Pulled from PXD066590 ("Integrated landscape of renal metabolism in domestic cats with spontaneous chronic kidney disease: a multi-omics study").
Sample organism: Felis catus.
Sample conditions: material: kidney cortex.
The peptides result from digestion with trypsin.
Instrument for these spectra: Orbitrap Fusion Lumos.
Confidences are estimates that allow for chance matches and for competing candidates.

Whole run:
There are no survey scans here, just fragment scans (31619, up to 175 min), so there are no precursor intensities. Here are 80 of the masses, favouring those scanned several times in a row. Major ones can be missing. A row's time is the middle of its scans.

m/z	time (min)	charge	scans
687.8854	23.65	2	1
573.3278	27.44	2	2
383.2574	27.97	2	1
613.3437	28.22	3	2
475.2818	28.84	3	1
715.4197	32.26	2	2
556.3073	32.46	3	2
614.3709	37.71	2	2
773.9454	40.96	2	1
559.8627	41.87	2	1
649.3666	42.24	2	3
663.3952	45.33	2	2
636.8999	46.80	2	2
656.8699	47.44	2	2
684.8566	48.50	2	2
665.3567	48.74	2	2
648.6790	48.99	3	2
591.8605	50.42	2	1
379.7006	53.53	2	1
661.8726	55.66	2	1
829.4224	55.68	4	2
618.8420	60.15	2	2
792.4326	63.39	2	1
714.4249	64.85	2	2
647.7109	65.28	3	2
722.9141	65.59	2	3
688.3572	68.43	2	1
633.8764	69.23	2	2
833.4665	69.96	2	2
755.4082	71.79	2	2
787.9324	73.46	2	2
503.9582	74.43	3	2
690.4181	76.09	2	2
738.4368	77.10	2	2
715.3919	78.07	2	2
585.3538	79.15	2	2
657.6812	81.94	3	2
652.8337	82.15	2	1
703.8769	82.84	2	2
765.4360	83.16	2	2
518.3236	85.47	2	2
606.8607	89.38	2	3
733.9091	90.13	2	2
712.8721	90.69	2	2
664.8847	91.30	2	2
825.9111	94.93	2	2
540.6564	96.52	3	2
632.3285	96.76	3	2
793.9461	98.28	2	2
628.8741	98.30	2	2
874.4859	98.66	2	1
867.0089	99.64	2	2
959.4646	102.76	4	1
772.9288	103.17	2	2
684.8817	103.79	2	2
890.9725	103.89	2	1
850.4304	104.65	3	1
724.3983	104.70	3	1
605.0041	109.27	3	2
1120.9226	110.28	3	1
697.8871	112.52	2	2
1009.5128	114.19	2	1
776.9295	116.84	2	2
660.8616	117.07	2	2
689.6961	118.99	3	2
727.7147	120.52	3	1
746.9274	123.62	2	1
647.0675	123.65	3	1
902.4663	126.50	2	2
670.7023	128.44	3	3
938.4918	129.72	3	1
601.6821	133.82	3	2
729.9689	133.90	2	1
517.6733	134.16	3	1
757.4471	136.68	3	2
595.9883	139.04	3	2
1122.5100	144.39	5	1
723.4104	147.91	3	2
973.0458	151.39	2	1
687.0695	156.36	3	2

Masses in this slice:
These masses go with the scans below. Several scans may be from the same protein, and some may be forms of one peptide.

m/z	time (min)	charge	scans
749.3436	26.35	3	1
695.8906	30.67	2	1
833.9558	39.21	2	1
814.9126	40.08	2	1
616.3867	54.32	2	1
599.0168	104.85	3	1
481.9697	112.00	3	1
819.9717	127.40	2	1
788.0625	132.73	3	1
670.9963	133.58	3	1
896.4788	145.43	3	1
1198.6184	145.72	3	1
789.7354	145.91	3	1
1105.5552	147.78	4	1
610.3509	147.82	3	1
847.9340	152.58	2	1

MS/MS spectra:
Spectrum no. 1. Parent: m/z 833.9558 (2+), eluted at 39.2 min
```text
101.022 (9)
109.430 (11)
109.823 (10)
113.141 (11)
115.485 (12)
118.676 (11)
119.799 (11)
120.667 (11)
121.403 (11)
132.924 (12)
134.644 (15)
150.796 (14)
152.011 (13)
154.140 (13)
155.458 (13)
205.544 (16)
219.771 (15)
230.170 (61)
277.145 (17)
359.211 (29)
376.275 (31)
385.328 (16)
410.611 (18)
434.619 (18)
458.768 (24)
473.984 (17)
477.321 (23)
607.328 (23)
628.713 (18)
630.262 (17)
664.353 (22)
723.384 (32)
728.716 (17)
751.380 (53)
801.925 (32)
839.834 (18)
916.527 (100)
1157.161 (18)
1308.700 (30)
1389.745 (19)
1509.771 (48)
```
Interpretation: [TMT6plex]-EFTGSPPSSATK[TMT6plex] 99%
Peak annotations: 376.275: y1 | 477.321: y2 | 916.527: y7 | 458.768: y7^2 | 1308.700: y11 | 359.211: b1 | 607.328: b3 | 664.353: b4 | 751.380: b5 | 723.384: a5 | 230.170: tag ion

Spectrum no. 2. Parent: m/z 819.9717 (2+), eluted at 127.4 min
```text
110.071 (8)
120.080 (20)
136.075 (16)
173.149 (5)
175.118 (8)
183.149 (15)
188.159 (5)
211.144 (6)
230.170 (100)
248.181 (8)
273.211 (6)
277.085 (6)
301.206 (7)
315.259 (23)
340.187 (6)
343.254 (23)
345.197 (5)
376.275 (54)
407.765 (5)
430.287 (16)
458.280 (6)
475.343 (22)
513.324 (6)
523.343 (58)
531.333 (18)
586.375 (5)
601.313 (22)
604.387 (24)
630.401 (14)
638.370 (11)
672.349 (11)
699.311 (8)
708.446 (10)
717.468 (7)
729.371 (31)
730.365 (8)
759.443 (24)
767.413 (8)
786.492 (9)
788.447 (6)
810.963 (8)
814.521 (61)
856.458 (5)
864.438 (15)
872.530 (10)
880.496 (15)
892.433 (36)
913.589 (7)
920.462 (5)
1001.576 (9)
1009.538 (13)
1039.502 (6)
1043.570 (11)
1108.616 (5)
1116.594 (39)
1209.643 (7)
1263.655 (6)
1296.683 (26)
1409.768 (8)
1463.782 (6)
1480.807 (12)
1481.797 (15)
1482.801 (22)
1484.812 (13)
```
Interpretation: [TMT6plex]-ISTVELEDFK[TMT6plex] 99%
Peak annotations: 376.275: y1 | 523.343: y2 | 638.370: y3 | 767.413: y4 | 880.496: y5 | 1009.538: y6 | 1108.616: y7 | 1296.683: y9 | 343.254: b1 | 430.287: b2 | 531.333: b3 | 630.401: b4 | 759.443: b5 | 872.530: b6 | 1001.576: b7 | 1116.594: b8 | 1263.655: b9 | 513.324: b3-H2O | 315.259: a1 | 810.963: precursor-H2O^2 | 120.080: immonium F | 230.170: tag ion

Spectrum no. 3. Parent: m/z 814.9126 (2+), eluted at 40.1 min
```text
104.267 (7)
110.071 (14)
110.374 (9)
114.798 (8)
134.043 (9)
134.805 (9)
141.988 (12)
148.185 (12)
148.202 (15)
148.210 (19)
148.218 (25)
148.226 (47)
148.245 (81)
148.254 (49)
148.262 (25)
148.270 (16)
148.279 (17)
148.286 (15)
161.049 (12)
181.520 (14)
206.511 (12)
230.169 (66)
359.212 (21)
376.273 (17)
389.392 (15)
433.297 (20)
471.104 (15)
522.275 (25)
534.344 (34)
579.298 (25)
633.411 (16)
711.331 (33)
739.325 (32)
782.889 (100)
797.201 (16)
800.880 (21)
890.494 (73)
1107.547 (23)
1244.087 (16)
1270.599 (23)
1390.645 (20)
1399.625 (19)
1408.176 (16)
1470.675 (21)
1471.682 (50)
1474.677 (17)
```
Interpretation: [TMT6plex]-EYGC[Carbamidomethyl]PC[Carbamidomethyl]VTGK[TMT6plex] 99%
Peak annotations: 376.273: y1 | 433.297: y2 | 534.344: y3 | 633.411: y4 | 890.494: y6 | 1107.547: y8 | 1270.599: y9 | 359.212: b1 | 522.275: b2 | 579.298: b3 | 739.325: b4 | 711.331: a4 | 230.169: tag ion

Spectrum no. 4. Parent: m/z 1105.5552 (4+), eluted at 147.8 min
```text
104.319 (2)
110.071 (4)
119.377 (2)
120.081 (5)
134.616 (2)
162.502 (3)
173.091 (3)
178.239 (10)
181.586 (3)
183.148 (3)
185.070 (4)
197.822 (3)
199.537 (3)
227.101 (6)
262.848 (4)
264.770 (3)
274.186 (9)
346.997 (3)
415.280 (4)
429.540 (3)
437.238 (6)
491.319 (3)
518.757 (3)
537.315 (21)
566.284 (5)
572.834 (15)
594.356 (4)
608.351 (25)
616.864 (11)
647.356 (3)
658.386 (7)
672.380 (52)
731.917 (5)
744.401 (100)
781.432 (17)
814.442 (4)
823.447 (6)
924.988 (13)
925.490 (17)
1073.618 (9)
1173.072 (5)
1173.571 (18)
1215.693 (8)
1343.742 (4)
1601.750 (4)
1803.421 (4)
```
Interpretation: [TMT6plex]-K[TMT6plex]EIEDAAQFATADPEPPLEELGYHIYSSDPPFEVR 90%
Peak annotations: 274.186: y2 | 744.401: y6 | 1173.072: y20^2 | 415.280: b3^2 | 1073.618: b5 | 537.315: b5^2 | 572.834: b6^2 | 1215.693: b7 | 608.351: b7^2 | 1343.742: b8 | 672.380: b8^2 | 781.432: b10^2 | 924.988: b13^2 | 823.447: b11-NH3^2 | 173.091: internal AT | 227.101: internal PE | 437.238: internal EPPL | 566.284: internal PPLEE | 110.071: immonium H | 120.081: immonium F | 925.490: b13^2 M+1

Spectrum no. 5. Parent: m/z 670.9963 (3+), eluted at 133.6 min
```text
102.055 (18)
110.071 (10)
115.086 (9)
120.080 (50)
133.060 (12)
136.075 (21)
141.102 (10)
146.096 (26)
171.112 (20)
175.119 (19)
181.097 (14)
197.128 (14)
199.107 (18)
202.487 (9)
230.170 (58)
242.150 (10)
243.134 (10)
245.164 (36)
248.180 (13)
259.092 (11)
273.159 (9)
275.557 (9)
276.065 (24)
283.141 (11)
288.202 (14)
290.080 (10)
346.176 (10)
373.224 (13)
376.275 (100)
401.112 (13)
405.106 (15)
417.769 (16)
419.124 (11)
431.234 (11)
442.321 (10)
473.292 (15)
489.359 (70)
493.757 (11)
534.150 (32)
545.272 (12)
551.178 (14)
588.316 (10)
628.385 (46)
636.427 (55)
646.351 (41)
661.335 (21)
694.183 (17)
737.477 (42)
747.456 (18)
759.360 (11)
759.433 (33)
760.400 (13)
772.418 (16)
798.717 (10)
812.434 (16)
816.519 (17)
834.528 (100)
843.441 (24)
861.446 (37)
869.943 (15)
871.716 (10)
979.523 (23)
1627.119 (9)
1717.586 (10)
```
Interpretation: DC[Carbamidomethyl]EEC[Carbamidomethyl]IQLEPTFIK[TMT6plex] 99%
Peak annotations: 376.275: y1 | 489.359: y2 | 636.427: y3 | 737.477: y4 | 834.528: y5 | 417.769: y5^2 | 276.065: b2 | 405.106: b3 | 534.150: b4 | 694.183: b5 | 816.519: y5-H2O | 346.176: internal PTF | 401.112: internal C[Carbamidomethyl]EE-H2O | 419.124: internal C[Carbamidomethyl]EE | 102.055: immonium E | 120.080: immonium F | 230.170: tag ion

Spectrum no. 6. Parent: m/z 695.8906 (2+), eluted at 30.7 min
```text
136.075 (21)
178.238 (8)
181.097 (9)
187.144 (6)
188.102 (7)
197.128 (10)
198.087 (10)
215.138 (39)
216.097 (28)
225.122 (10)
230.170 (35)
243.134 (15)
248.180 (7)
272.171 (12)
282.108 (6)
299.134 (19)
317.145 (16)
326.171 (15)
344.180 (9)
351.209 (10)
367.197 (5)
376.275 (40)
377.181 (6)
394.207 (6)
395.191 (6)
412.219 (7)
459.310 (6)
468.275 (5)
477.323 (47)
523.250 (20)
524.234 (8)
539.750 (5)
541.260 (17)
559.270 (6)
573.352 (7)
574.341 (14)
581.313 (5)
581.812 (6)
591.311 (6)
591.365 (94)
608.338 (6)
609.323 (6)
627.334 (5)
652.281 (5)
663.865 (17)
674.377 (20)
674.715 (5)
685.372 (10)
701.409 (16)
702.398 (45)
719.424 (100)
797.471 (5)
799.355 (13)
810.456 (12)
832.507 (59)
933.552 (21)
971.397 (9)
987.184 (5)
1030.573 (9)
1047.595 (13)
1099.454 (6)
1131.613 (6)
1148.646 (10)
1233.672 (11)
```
Interpretation: ELTNTLQNTK[TMT6plex] 99%
Peak annotations: 376.275: y1 | 477.323: y2 | 591.365: y3 | 719.424: y4 | 832.507: y5 | 933.552: y6 | 1047.595: y7 | 1148.646: y8 | 243.134: b2 | 344.180: b3 | 559.270: b5 | 459.310: y2-H2O | 573.352: y3-H2O | 574.341: y3-NH3 | 701.409: y4-H2O | 702.398: y4-NH3 | 1030.573: y7-NH3 | 1131.613: y8-NH3 | 225.122: b2-H2O | 326.171: b3-H2O | 541.260: b5-H2O | 215.138: a2 | 188.102: internal TN-CO | 198.087: internal TN-H2O | 216.097: internal TN | 299.134: internal TNT-H2O | 317.145: internal TNT | 230.170: tag ion

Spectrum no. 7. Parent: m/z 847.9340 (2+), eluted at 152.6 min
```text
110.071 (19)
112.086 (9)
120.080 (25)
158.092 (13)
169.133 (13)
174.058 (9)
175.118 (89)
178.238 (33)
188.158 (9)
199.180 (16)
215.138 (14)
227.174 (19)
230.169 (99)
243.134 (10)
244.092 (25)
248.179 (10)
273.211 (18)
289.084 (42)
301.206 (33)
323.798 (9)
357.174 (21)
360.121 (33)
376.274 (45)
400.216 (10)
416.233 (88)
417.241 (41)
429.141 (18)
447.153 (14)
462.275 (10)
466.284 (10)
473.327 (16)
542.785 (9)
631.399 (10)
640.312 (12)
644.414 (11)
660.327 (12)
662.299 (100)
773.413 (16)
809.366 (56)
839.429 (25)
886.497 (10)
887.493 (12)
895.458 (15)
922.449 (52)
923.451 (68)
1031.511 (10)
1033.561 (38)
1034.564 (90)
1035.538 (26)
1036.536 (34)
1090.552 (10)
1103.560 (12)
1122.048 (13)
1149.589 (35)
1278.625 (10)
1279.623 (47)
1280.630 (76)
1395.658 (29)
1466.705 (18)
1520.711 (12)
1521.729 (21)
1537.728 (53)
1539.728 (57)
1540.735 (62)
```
Interpretation: [TMT6plex]-ADMDFLLNELER 99%
Peak annotations: 175.118: y1 | 417.241: y3 | 660.327: y5 | 773.413: y6 | 886.497: y7 | 1033.561: y8 | 1279.623: y10 | 640.312: y10^2 | 301.206: b1 | 416.233: b2 | 662.299: b4 | 809.366: b5 | 922.449: b6 | 1035.538: b7 | 1149.589: b8 | 1278.625: b9 | 158.092: y1-NH3 | 400.216: y3-NH3 | 273.211: a1 | 199.180: internal LL-CO | 215.138: internal EL-CO | 227.174: internal LL | 243.134: internal EL | 244.092: internal NE | 357.174: internal LNE | 112.086: immonium R-NH3 | 120.080: immonium F | 230.169: tag ion | 1036.536: b7 M+1

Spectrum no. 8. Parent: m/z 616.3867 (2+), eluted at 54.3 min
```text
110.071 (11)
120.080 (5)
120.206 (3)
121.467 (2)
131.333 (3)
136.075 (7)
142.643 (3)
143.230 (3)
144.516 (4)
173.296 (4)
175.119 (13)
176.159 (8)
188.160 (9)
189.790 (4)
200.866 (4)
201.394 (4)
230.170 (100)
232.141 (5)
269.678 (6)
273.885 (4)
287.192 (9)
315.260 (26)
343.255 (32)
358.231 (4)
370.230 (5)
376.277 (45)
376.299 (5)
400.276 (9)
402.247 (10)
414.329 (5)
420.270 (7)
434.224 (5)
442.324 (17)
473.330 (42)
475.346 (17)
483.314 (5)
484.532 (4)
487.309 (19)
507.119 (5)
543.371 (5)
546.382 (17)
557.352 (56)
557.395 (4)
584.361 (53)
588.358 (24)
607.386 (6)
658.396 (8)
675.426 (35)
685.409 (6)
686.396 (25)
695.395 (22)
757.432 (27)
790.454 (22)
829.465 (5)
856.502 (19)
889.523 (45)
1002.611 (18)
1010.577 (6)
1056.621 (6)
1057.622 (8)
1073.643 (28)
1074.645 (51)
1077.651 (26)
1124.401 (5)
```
Interpretation: [TMT6plex]-IVDEAVK[TMT6plex] 99%
Peak annotations: 376.277: y1 | 475.346: y2 | 546.382: y3 | 675.426: y4 | 790.454: y5 | 889.523: y6 | 343.255: b1 | 442.324: b2 | 557.352: b3 | 686.396: b4 | 757.432: b5 | 856.502: b6 | 658.396: y4-NH3 | 315.260: a1 | 414.329: a2 | 607.386: precursor-H2O^2 | 230.170: tag ion

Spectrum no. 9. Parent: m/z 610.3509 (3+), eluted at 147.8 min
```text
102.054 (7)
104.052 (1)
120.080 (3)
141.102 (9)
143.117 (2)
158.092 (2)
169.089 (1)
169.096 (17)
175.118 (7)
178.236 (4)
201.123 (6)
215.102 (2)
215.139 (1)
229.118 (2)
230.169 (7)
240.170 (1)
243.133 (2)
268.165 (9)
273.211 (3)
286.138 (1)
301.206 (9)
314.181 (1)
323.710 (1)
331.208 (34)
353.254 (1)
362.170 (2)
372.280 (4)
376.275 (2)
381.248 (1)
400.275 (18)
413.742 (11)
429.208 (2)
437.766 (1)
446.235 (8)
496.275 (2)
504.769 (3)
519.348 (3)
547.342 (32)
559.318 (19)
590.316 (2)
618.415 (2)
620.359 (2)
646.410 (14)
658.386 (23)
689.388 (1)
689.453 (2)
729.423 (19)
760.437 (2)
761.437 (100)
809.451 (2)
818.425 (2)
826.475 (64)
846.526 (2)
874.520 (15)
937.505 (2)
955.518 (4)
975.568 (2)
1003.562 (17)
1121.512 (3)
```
Interpretation: [TMT6plex]-AVFVDLEPAVIDGVR 99%
Peak annotations: 175.118: y1 | 331.208: y3 | 446.235: y4 | 559.318: y5 | 658.386: y6 | 729.423: y7 | 826.475: y8 | 413.742: y8^2 | 955.518: y9 | 301.206: b1 | 400.275: b2 | 547.342: b3 | 646.410: b4 | 761.437: b5 | 874.520: b6 | 1003.562: b7 | 158.092: y1-NH3 | 314.181: y3-NH3 | 429.208: y4-NH3 | 809.451: y8-NH3 | 937.505: y9-H2O | 273.211: a1 | 372.280: a2 | 519.348: a3 | 618.415: a4 | 846.526: a6 | 975.568: a7 | 141.102: internal PA-CO | 169.096: internal PA | 201.123: internal DL-CO | 215.102: internal VD | 215.139: internal LE-CO | 229.118: internal DL | 243.133: internal LE | 268.165: internal PAV | 286.138: internal IDG | 362.170: internal FVD | 381.248: internal PAVI | 496.275: internal PAVID | 102.054: immonium E | 120.080: immonium F | 230.169: tag ion

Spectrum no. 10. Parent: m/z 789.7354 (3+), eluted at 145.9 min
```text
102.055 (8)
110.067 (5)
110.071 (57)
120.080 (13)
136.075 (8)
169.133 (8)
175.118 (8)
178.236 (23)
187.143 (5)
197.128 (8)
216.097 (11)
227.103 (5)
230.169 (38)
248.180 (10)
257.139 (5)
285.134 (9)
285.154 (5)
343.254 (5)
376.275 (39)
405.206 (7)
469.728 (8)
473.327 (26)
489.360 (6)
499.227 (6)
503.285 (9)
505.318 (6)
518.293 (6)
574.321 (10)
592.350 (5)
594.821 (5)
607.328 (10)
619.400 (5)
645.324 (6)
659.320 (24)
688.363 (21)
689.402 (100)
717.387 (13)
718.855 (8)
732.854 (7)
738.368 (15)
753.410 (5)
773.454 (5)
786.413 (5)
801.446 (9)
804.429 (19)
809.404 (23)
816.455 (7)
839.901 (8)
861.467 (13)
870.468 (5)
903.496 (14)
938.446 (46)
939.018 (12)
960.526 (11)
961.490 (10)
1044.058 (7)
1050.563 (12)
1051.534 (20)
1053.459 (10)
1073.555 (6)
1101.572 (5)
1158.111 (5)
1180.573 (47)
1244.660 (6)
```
Interpretation: [TMT6plex]-EFTMAEIEHFVDPSEK[TMT6plex] 99%
Peak annotations: 376.275: y1 | 505.318: y2 | 592.350: y3 | 689.402: y4 | 804.429: y5 | 903.496: y6 | 1050.563: y7 | 607.328: b3 | 738.368: b4 | 809.404: b5 | 938.446: b6 | 1051.534: b7 | 1180.573: b8 | 659.320: b9^2 | 732.854: b10^2 | 839.901: b12^2 | 786.413: y5-H2O | 257.139: internal HF-CO | 285.134: internal HF | 499.227: internal HFVD | 102.055: immonium E | 110.071: immonium H | 120.080: immonium F | 230.169: tag ion

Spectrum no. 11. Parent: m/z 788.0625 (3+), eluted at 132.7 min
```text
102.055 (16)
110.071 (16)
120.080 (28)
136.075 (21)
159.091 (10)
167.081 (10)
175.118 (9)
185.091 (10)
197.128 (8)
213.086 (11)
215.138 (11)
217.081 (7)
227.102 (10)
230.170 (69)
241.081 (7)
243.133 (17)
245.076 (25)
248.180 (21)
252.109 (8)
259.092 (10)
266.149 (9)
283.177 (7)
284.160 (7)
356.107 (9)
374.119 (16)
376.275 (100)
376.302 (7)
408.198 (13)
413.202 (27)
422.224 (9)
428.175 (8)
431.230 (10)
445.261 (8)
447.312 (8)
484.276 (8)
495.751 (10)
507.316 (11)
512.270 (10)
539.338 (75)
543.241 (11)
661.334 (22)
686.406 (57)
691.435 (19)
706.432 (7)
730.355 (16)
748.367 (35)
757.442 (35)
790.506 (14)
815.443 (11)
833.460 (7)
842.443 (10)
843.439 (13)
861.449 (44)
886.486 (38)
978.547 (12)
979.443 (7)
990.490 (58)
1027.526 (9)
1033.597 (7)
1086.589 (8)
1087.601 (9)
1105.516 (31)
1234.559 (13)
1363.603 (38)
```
Interpretation: [TMT6plex]-SQTDSLEDEEIEAFYK[TMT6plex] 99%
Peak annotations: 376.275: y1 | 539.338: y2 | 686.406: y3 | 757.442: y4 | 886.486: y5 | 445.261: b2 | 661.334: b4 | 748.367: b5 | 861.449: b6 | 990.490: b7 | 1105.516: b8 | 1234.559: b9 | 1363.603: b10 | 730.355: b5-H2O | 843.439: b6-H2O | 833.460: a6 | 215.138: internal LE-CO | 217.081: internal TD | 241.081: internal EE-H2O | 243.133: internal LE | 245.076: internal ED | 259.092: internal EE | 356.107: internal EDE-H2O | 374.119: internal EDE | 102.055: immonium E | 120.080: immonium F | 136.075: immonium Y | 230.170: tag ion

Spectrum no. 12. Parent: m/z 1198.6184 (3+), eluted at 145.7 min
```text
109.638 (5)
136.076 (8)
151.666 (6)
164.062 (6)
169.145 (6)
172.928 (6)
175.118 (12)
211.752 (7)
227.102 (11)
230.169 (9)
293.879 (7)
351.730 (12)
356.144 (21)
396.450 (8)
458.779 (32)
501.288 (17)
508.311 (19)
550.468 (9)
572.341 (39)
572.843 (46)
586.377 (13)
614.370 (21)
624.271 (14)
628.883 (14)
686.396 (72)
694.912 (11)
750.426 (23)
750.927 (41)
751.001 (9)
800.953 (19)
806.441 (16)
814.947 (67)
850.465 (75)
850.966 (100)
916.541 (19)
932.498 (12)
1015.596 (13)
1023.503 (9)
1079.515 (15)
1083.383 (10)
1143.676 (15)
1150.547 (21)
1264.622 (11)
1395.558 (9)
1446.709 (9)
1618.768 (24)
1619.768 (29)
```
Interpretation: [TMT6plex]-K[TMT6plex]DVDVQIDQEAYLPEEIAGGVEIYNGDR 99%
Peak annotations: 175.118: y1 | 624.271: y5 | 1079.515: y10 | 1150.547: y11 | 1618.768: y15 | 351.730: b2^2 | 916.541: b4 | 458.779: b4^2 | 508.311: b5^2 | 1143.676: b6 | 572.341: b6^2 | 628.883: b7^2 | 686.396: b8^2 | 750.426: b9^2 | 814.947: b10^2 | 850.465: b11^2 | 806.441: b10-NH3^2 | 227.102: internal PE | 356.144: internal PEE | 136.076: immonium Y | 230.169: tag ion | 572.843: b6^2 M+1 | 750.927: b9^2 M+1 | 850.966: b11^2 M+1 | 1619.768: y15 M+1

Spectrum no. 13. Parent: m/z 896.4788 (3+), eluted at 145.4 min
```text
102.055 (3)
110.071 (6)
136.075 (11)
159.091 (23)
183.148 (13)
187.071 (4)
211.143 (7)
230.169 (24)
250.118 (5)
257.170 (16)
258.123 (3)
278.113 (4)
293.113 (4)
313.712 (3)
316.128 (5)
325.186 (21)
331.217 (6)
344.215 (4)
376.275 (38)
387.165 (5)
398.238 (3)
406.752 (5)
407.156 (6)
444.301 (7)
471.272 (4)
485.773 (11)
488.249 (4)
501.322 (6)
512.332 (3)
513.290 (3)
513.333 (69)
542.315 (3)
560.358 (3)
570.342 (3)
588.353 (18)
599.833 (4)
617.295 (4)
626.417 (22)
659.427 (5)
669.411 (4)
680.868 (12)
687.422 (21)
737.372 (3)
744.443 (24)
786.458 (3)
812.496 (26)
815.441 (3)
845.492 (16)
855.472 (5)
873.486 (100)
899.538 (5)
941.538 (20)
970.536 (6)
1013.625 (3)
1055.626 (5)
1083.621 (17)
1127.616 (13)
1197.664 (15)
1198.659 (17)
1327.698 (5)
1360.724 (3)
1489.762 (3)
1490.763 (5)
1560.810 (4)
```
Interpretation: [TMT6plex]-TLGSVGEPINYEAWEWLHK[TMT6plex] 99%
Peak annotations: 376.275: y1 | 513.333: y2 | 257.170: y2^2 | 626.417: y3 | 313.712: y3^2 | 812.496: y4 | 406.752: y4^2 | 941.538: y5 | 471.272: y5^2 | 1127.616: y6 | 1198.659: y7 | 599.833: y7^2 | 1327.698: y8 | 1490.763: y9 | 331.217: b1 | 444.301: b2 | 501.322: b3 | 588.353: b4 | 687.422: b5 | 744.443: b6 | 873.486: b7 | 970.536: b8 | 1083.621: b9 | 1197.664: b10 | 1360.724: b11 | 1489.762: b12 | 1560.810: b13 | 398.238: y4-NH3^2 | 737.372: y9-NH3^2 | 570.342: b4-H2O | 669.411: b5-H2O | 855.472: b7-H2O | 560.358: a4 | 659.427: a5 | 845.492: a7 | 1055.626: a9 | 183.148: internal PI-CO | 187.071: internal GE | 211.143: internal PI | 250.118: internal NY-CO | 258.123: internal AW | 278.113: internal NY | 293.113: internal YE | 316.128: internal WE | 325.186: internal PIN | 387.165: internal EAW | 407.156: internal NYE | 488.249: internal PINY | 617.295: internal PINYE | 102.055: immonium E | 110.071: immonium H | 136.075: immonium Y | 159.091: immonium W | 230.169: tag ion

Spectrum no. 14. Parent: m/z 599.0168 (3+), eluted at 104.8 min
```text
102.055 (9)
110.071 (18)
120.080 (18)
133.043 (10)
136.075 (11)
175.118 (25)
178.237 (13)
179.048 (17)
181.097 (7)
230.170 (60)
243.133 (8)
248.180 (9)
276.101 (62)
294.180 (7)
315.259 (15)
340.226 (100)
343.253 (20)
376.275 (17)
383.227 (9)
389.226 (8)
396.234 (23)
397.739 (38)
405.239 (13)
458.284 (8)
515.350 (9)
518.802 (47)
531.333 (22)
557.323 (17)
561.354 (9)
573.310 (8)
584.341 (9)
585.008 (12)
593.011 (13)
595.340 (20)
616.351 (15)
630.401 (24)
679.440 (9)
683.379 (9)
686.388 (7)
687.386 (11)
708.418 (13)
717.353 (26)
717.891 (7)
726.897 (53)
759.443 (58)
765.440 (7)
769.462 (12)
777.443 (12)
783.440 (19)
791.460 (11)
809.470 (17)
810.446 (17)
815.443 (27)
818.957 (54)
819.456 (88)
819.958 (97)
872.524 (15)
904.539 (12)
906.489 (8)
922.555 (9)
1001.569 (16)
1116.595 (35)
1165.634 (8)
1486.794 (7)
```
Against scan 2, the neutral mass is about 156.10 Da heavier. Recurring here: that scan's b1, b3, b4, b5, b6, b7 and b8. Shifted by that mass: scan 2's y2 to 679.440 (y3 here), y6 to 1165.634 (y7 here).
Interpretation: [TMT6plex]-ISTVELEDFK[TMT6plex]R 99%
Peak annotations: 175.118: y1 | 679.440: y3 | 340.226: y3^2 | 397.739: y4^2 | 518.802: y6^2 | 1165.634: y7 | 683.379: y9^2 | 726.897: y10^2 | 343.253: b1 | 531.333: b3 | 630.401: b4 | 759.443: b5 | 872.524: b6 | 1001.569: b7 | 1116.595: b8 | 515.350: y2-NH3 | 777.443: y4-NH3 | 389.226: y4-NH3^2 | 906.489: y5-NH3 | 717.891: y10-H2O^2 | 315.259: a1 | 593.011: precursor-H2O^3 | 243.133: internal EL | 102.055: immonium E | 120.080: immonium F | 230.170: tag ion

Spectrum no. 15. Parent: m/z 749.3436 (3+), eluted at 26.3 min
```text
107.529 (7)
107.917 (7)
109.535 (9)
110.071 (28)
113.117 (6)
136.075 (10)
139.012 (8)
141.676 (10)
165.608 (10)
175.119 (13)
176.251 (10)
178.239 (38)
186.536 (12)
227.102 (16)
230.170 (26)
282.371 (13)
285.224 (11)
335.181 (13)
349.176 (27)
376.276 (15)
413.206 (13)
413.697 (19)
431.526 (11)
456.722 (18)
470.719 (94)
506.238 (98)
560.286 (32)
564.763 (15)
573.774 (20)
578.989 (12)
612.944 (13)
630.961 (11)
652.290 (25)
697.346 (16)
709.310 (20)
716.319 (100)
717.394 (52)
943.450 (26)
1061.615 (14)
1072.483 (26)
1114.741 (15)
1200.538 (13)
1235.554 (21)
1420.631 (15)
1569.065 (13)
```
Interpretation: [TMT6plex]-SNEHENAYENIPEEEGR 99%
Peak annotations: 175.119: y1 | 716.319: y6 | 943.450: y8 | 1072.483: y9 | 1235.554: y10 | 1420.631: y12 | 560.286: b3 | 697.346: b4 | 349.176: b4^2 | 413.697: b5^2 | 470.719: b6^2 | 506.238: b7^2 | 652.290: b9^2 | 709.310: b10^2 | 227.102: internal PE | 110.071: immonium H | 136.075: immonium Y | 230.170: tag ion

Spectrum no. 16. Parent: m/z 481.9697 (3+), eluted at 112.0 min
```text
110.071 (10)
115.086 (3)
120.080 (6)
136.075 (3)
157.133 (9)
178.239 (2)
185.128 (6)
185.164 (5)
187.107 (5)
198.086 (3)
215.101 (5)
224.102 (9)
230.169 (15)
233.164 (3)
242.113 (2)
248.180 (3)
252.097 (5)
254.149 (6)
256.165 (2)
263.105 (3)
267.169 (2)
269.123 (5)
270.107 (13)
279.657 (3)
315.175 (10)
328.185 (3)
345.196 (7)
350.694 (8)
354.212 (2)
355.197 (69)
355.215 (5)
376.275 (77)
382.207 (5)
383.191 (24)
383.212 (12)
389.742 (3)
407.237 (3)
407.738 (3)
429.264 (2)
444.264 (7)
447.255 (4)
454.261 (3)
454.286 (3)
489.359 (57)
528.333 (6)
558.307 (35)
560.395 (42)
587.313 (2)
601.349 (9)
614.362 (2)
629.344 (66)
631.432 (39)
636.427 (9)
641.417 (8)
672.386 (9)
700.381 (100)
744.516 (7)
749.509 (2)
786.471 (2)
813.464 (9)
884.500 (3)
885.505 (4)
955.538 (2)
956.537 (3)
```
Interpretation: [TMT6plex]-DVNAAIAAIK[TMT6plex] 99%
Peak annotations: 376.275: y1 | 489.359: y2 | 560.395: y3 | 631.432: y4 | 744.516: y5 | 345.196: b1 | 444.264: b2 | 558.307: b3 | 629.344: b4 | 700.381: b5 | 813.464: b6 | 884.500: b7 | 955.538: b8 | 601.349: a4 | 672.386: a5 | 157.133: internal AI-CO | 185.128: internal AI | 256.165: internal AAI | 230.169: tag ion

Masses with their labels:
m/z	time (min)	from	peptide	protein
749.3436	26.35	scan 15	[TMT6plex]-SNEHENAYENIPEEEGR	PDZK1IP1
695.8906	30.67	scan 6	ELTNTLQNTK[TMT6plex]	a variant or close relative of S100A12
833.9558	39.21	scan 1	[TMT6plex]-EFTGSPPSSATK[TMT6plex]	TBC1D5
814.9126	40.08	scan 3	[TMT6plex]-EYGC[Carbamidomethyl]PC[Carbamidomethyl]VTGK[TMT6plex]	GFM1
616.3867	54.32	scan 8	[TMT6plex]-IVDEAVK[TMT6plex]	ACSS1
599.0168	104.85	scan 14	[TMT6plex]-ISTVELEDFK[TMT6plex]R	ASPN
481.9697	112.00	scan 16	[TMT6plex]-DVNAAIAAIK[TMT6plex]	a variant or close relative of TUBA1B
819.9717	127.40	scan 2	[TMT6plex]-ISTVELEDFK[TMT6plex]	ASPN
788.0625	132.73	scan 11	[TMT6plex]-SQTDSLEDEEIEAFYK[TMT6plex]	PLCD1
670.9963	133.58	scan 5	DC[Carbamidomethyl]EEC[Carbamidomethyl]IQLEPTFIK[TMT6plex]	STIP1
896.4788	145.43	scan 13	[TMT6plex]-TLGSVGEPINYEAWEWLHK[TMT6plex]	ACSS1
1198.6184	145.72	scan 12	[TMT6plex]-K[TMT6plex]DVDVQIDQEAYLPEEIAGGVEIYNGDR	ATP6V1E1
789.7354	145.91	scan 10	[TMT6plex]-EFTMAEIEHFVDPSEK[TMT6plex]	Glycine--tRNA ligase (A0ABI7YAH7)
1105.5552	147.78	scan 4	[TMT6plex]-K[TMT6plex]EIEDAAQFATADPEPPLEELGYHIYSSDPPFEVR	PDHA1
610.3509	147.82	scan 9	[TMT6plex]-AVFVDLEPAVIDGVR	a variant or close relative of TUBA1B
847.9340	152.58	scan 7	[TMT6plex]-ADMDFLLNELER	CSAD

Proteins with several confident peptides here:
- Scans 2 and 14: 2 peptides of Asporin (ASPN, A0ABI7X2L0). These scans cover residues 245-255 of its 372 residues.
- Scans 8 and 13: 2 peptides of Acetyl-coenzyme A synthetase (ACSS1, A0ABI7VY41). These scans cover residues 297-303 and 475-493 of its 752 residues.
- Scans 9 and 16: 2 peptides of Tubulin alpha chain (TUBA1B, A0ABI7ZID7) or of its close relatives.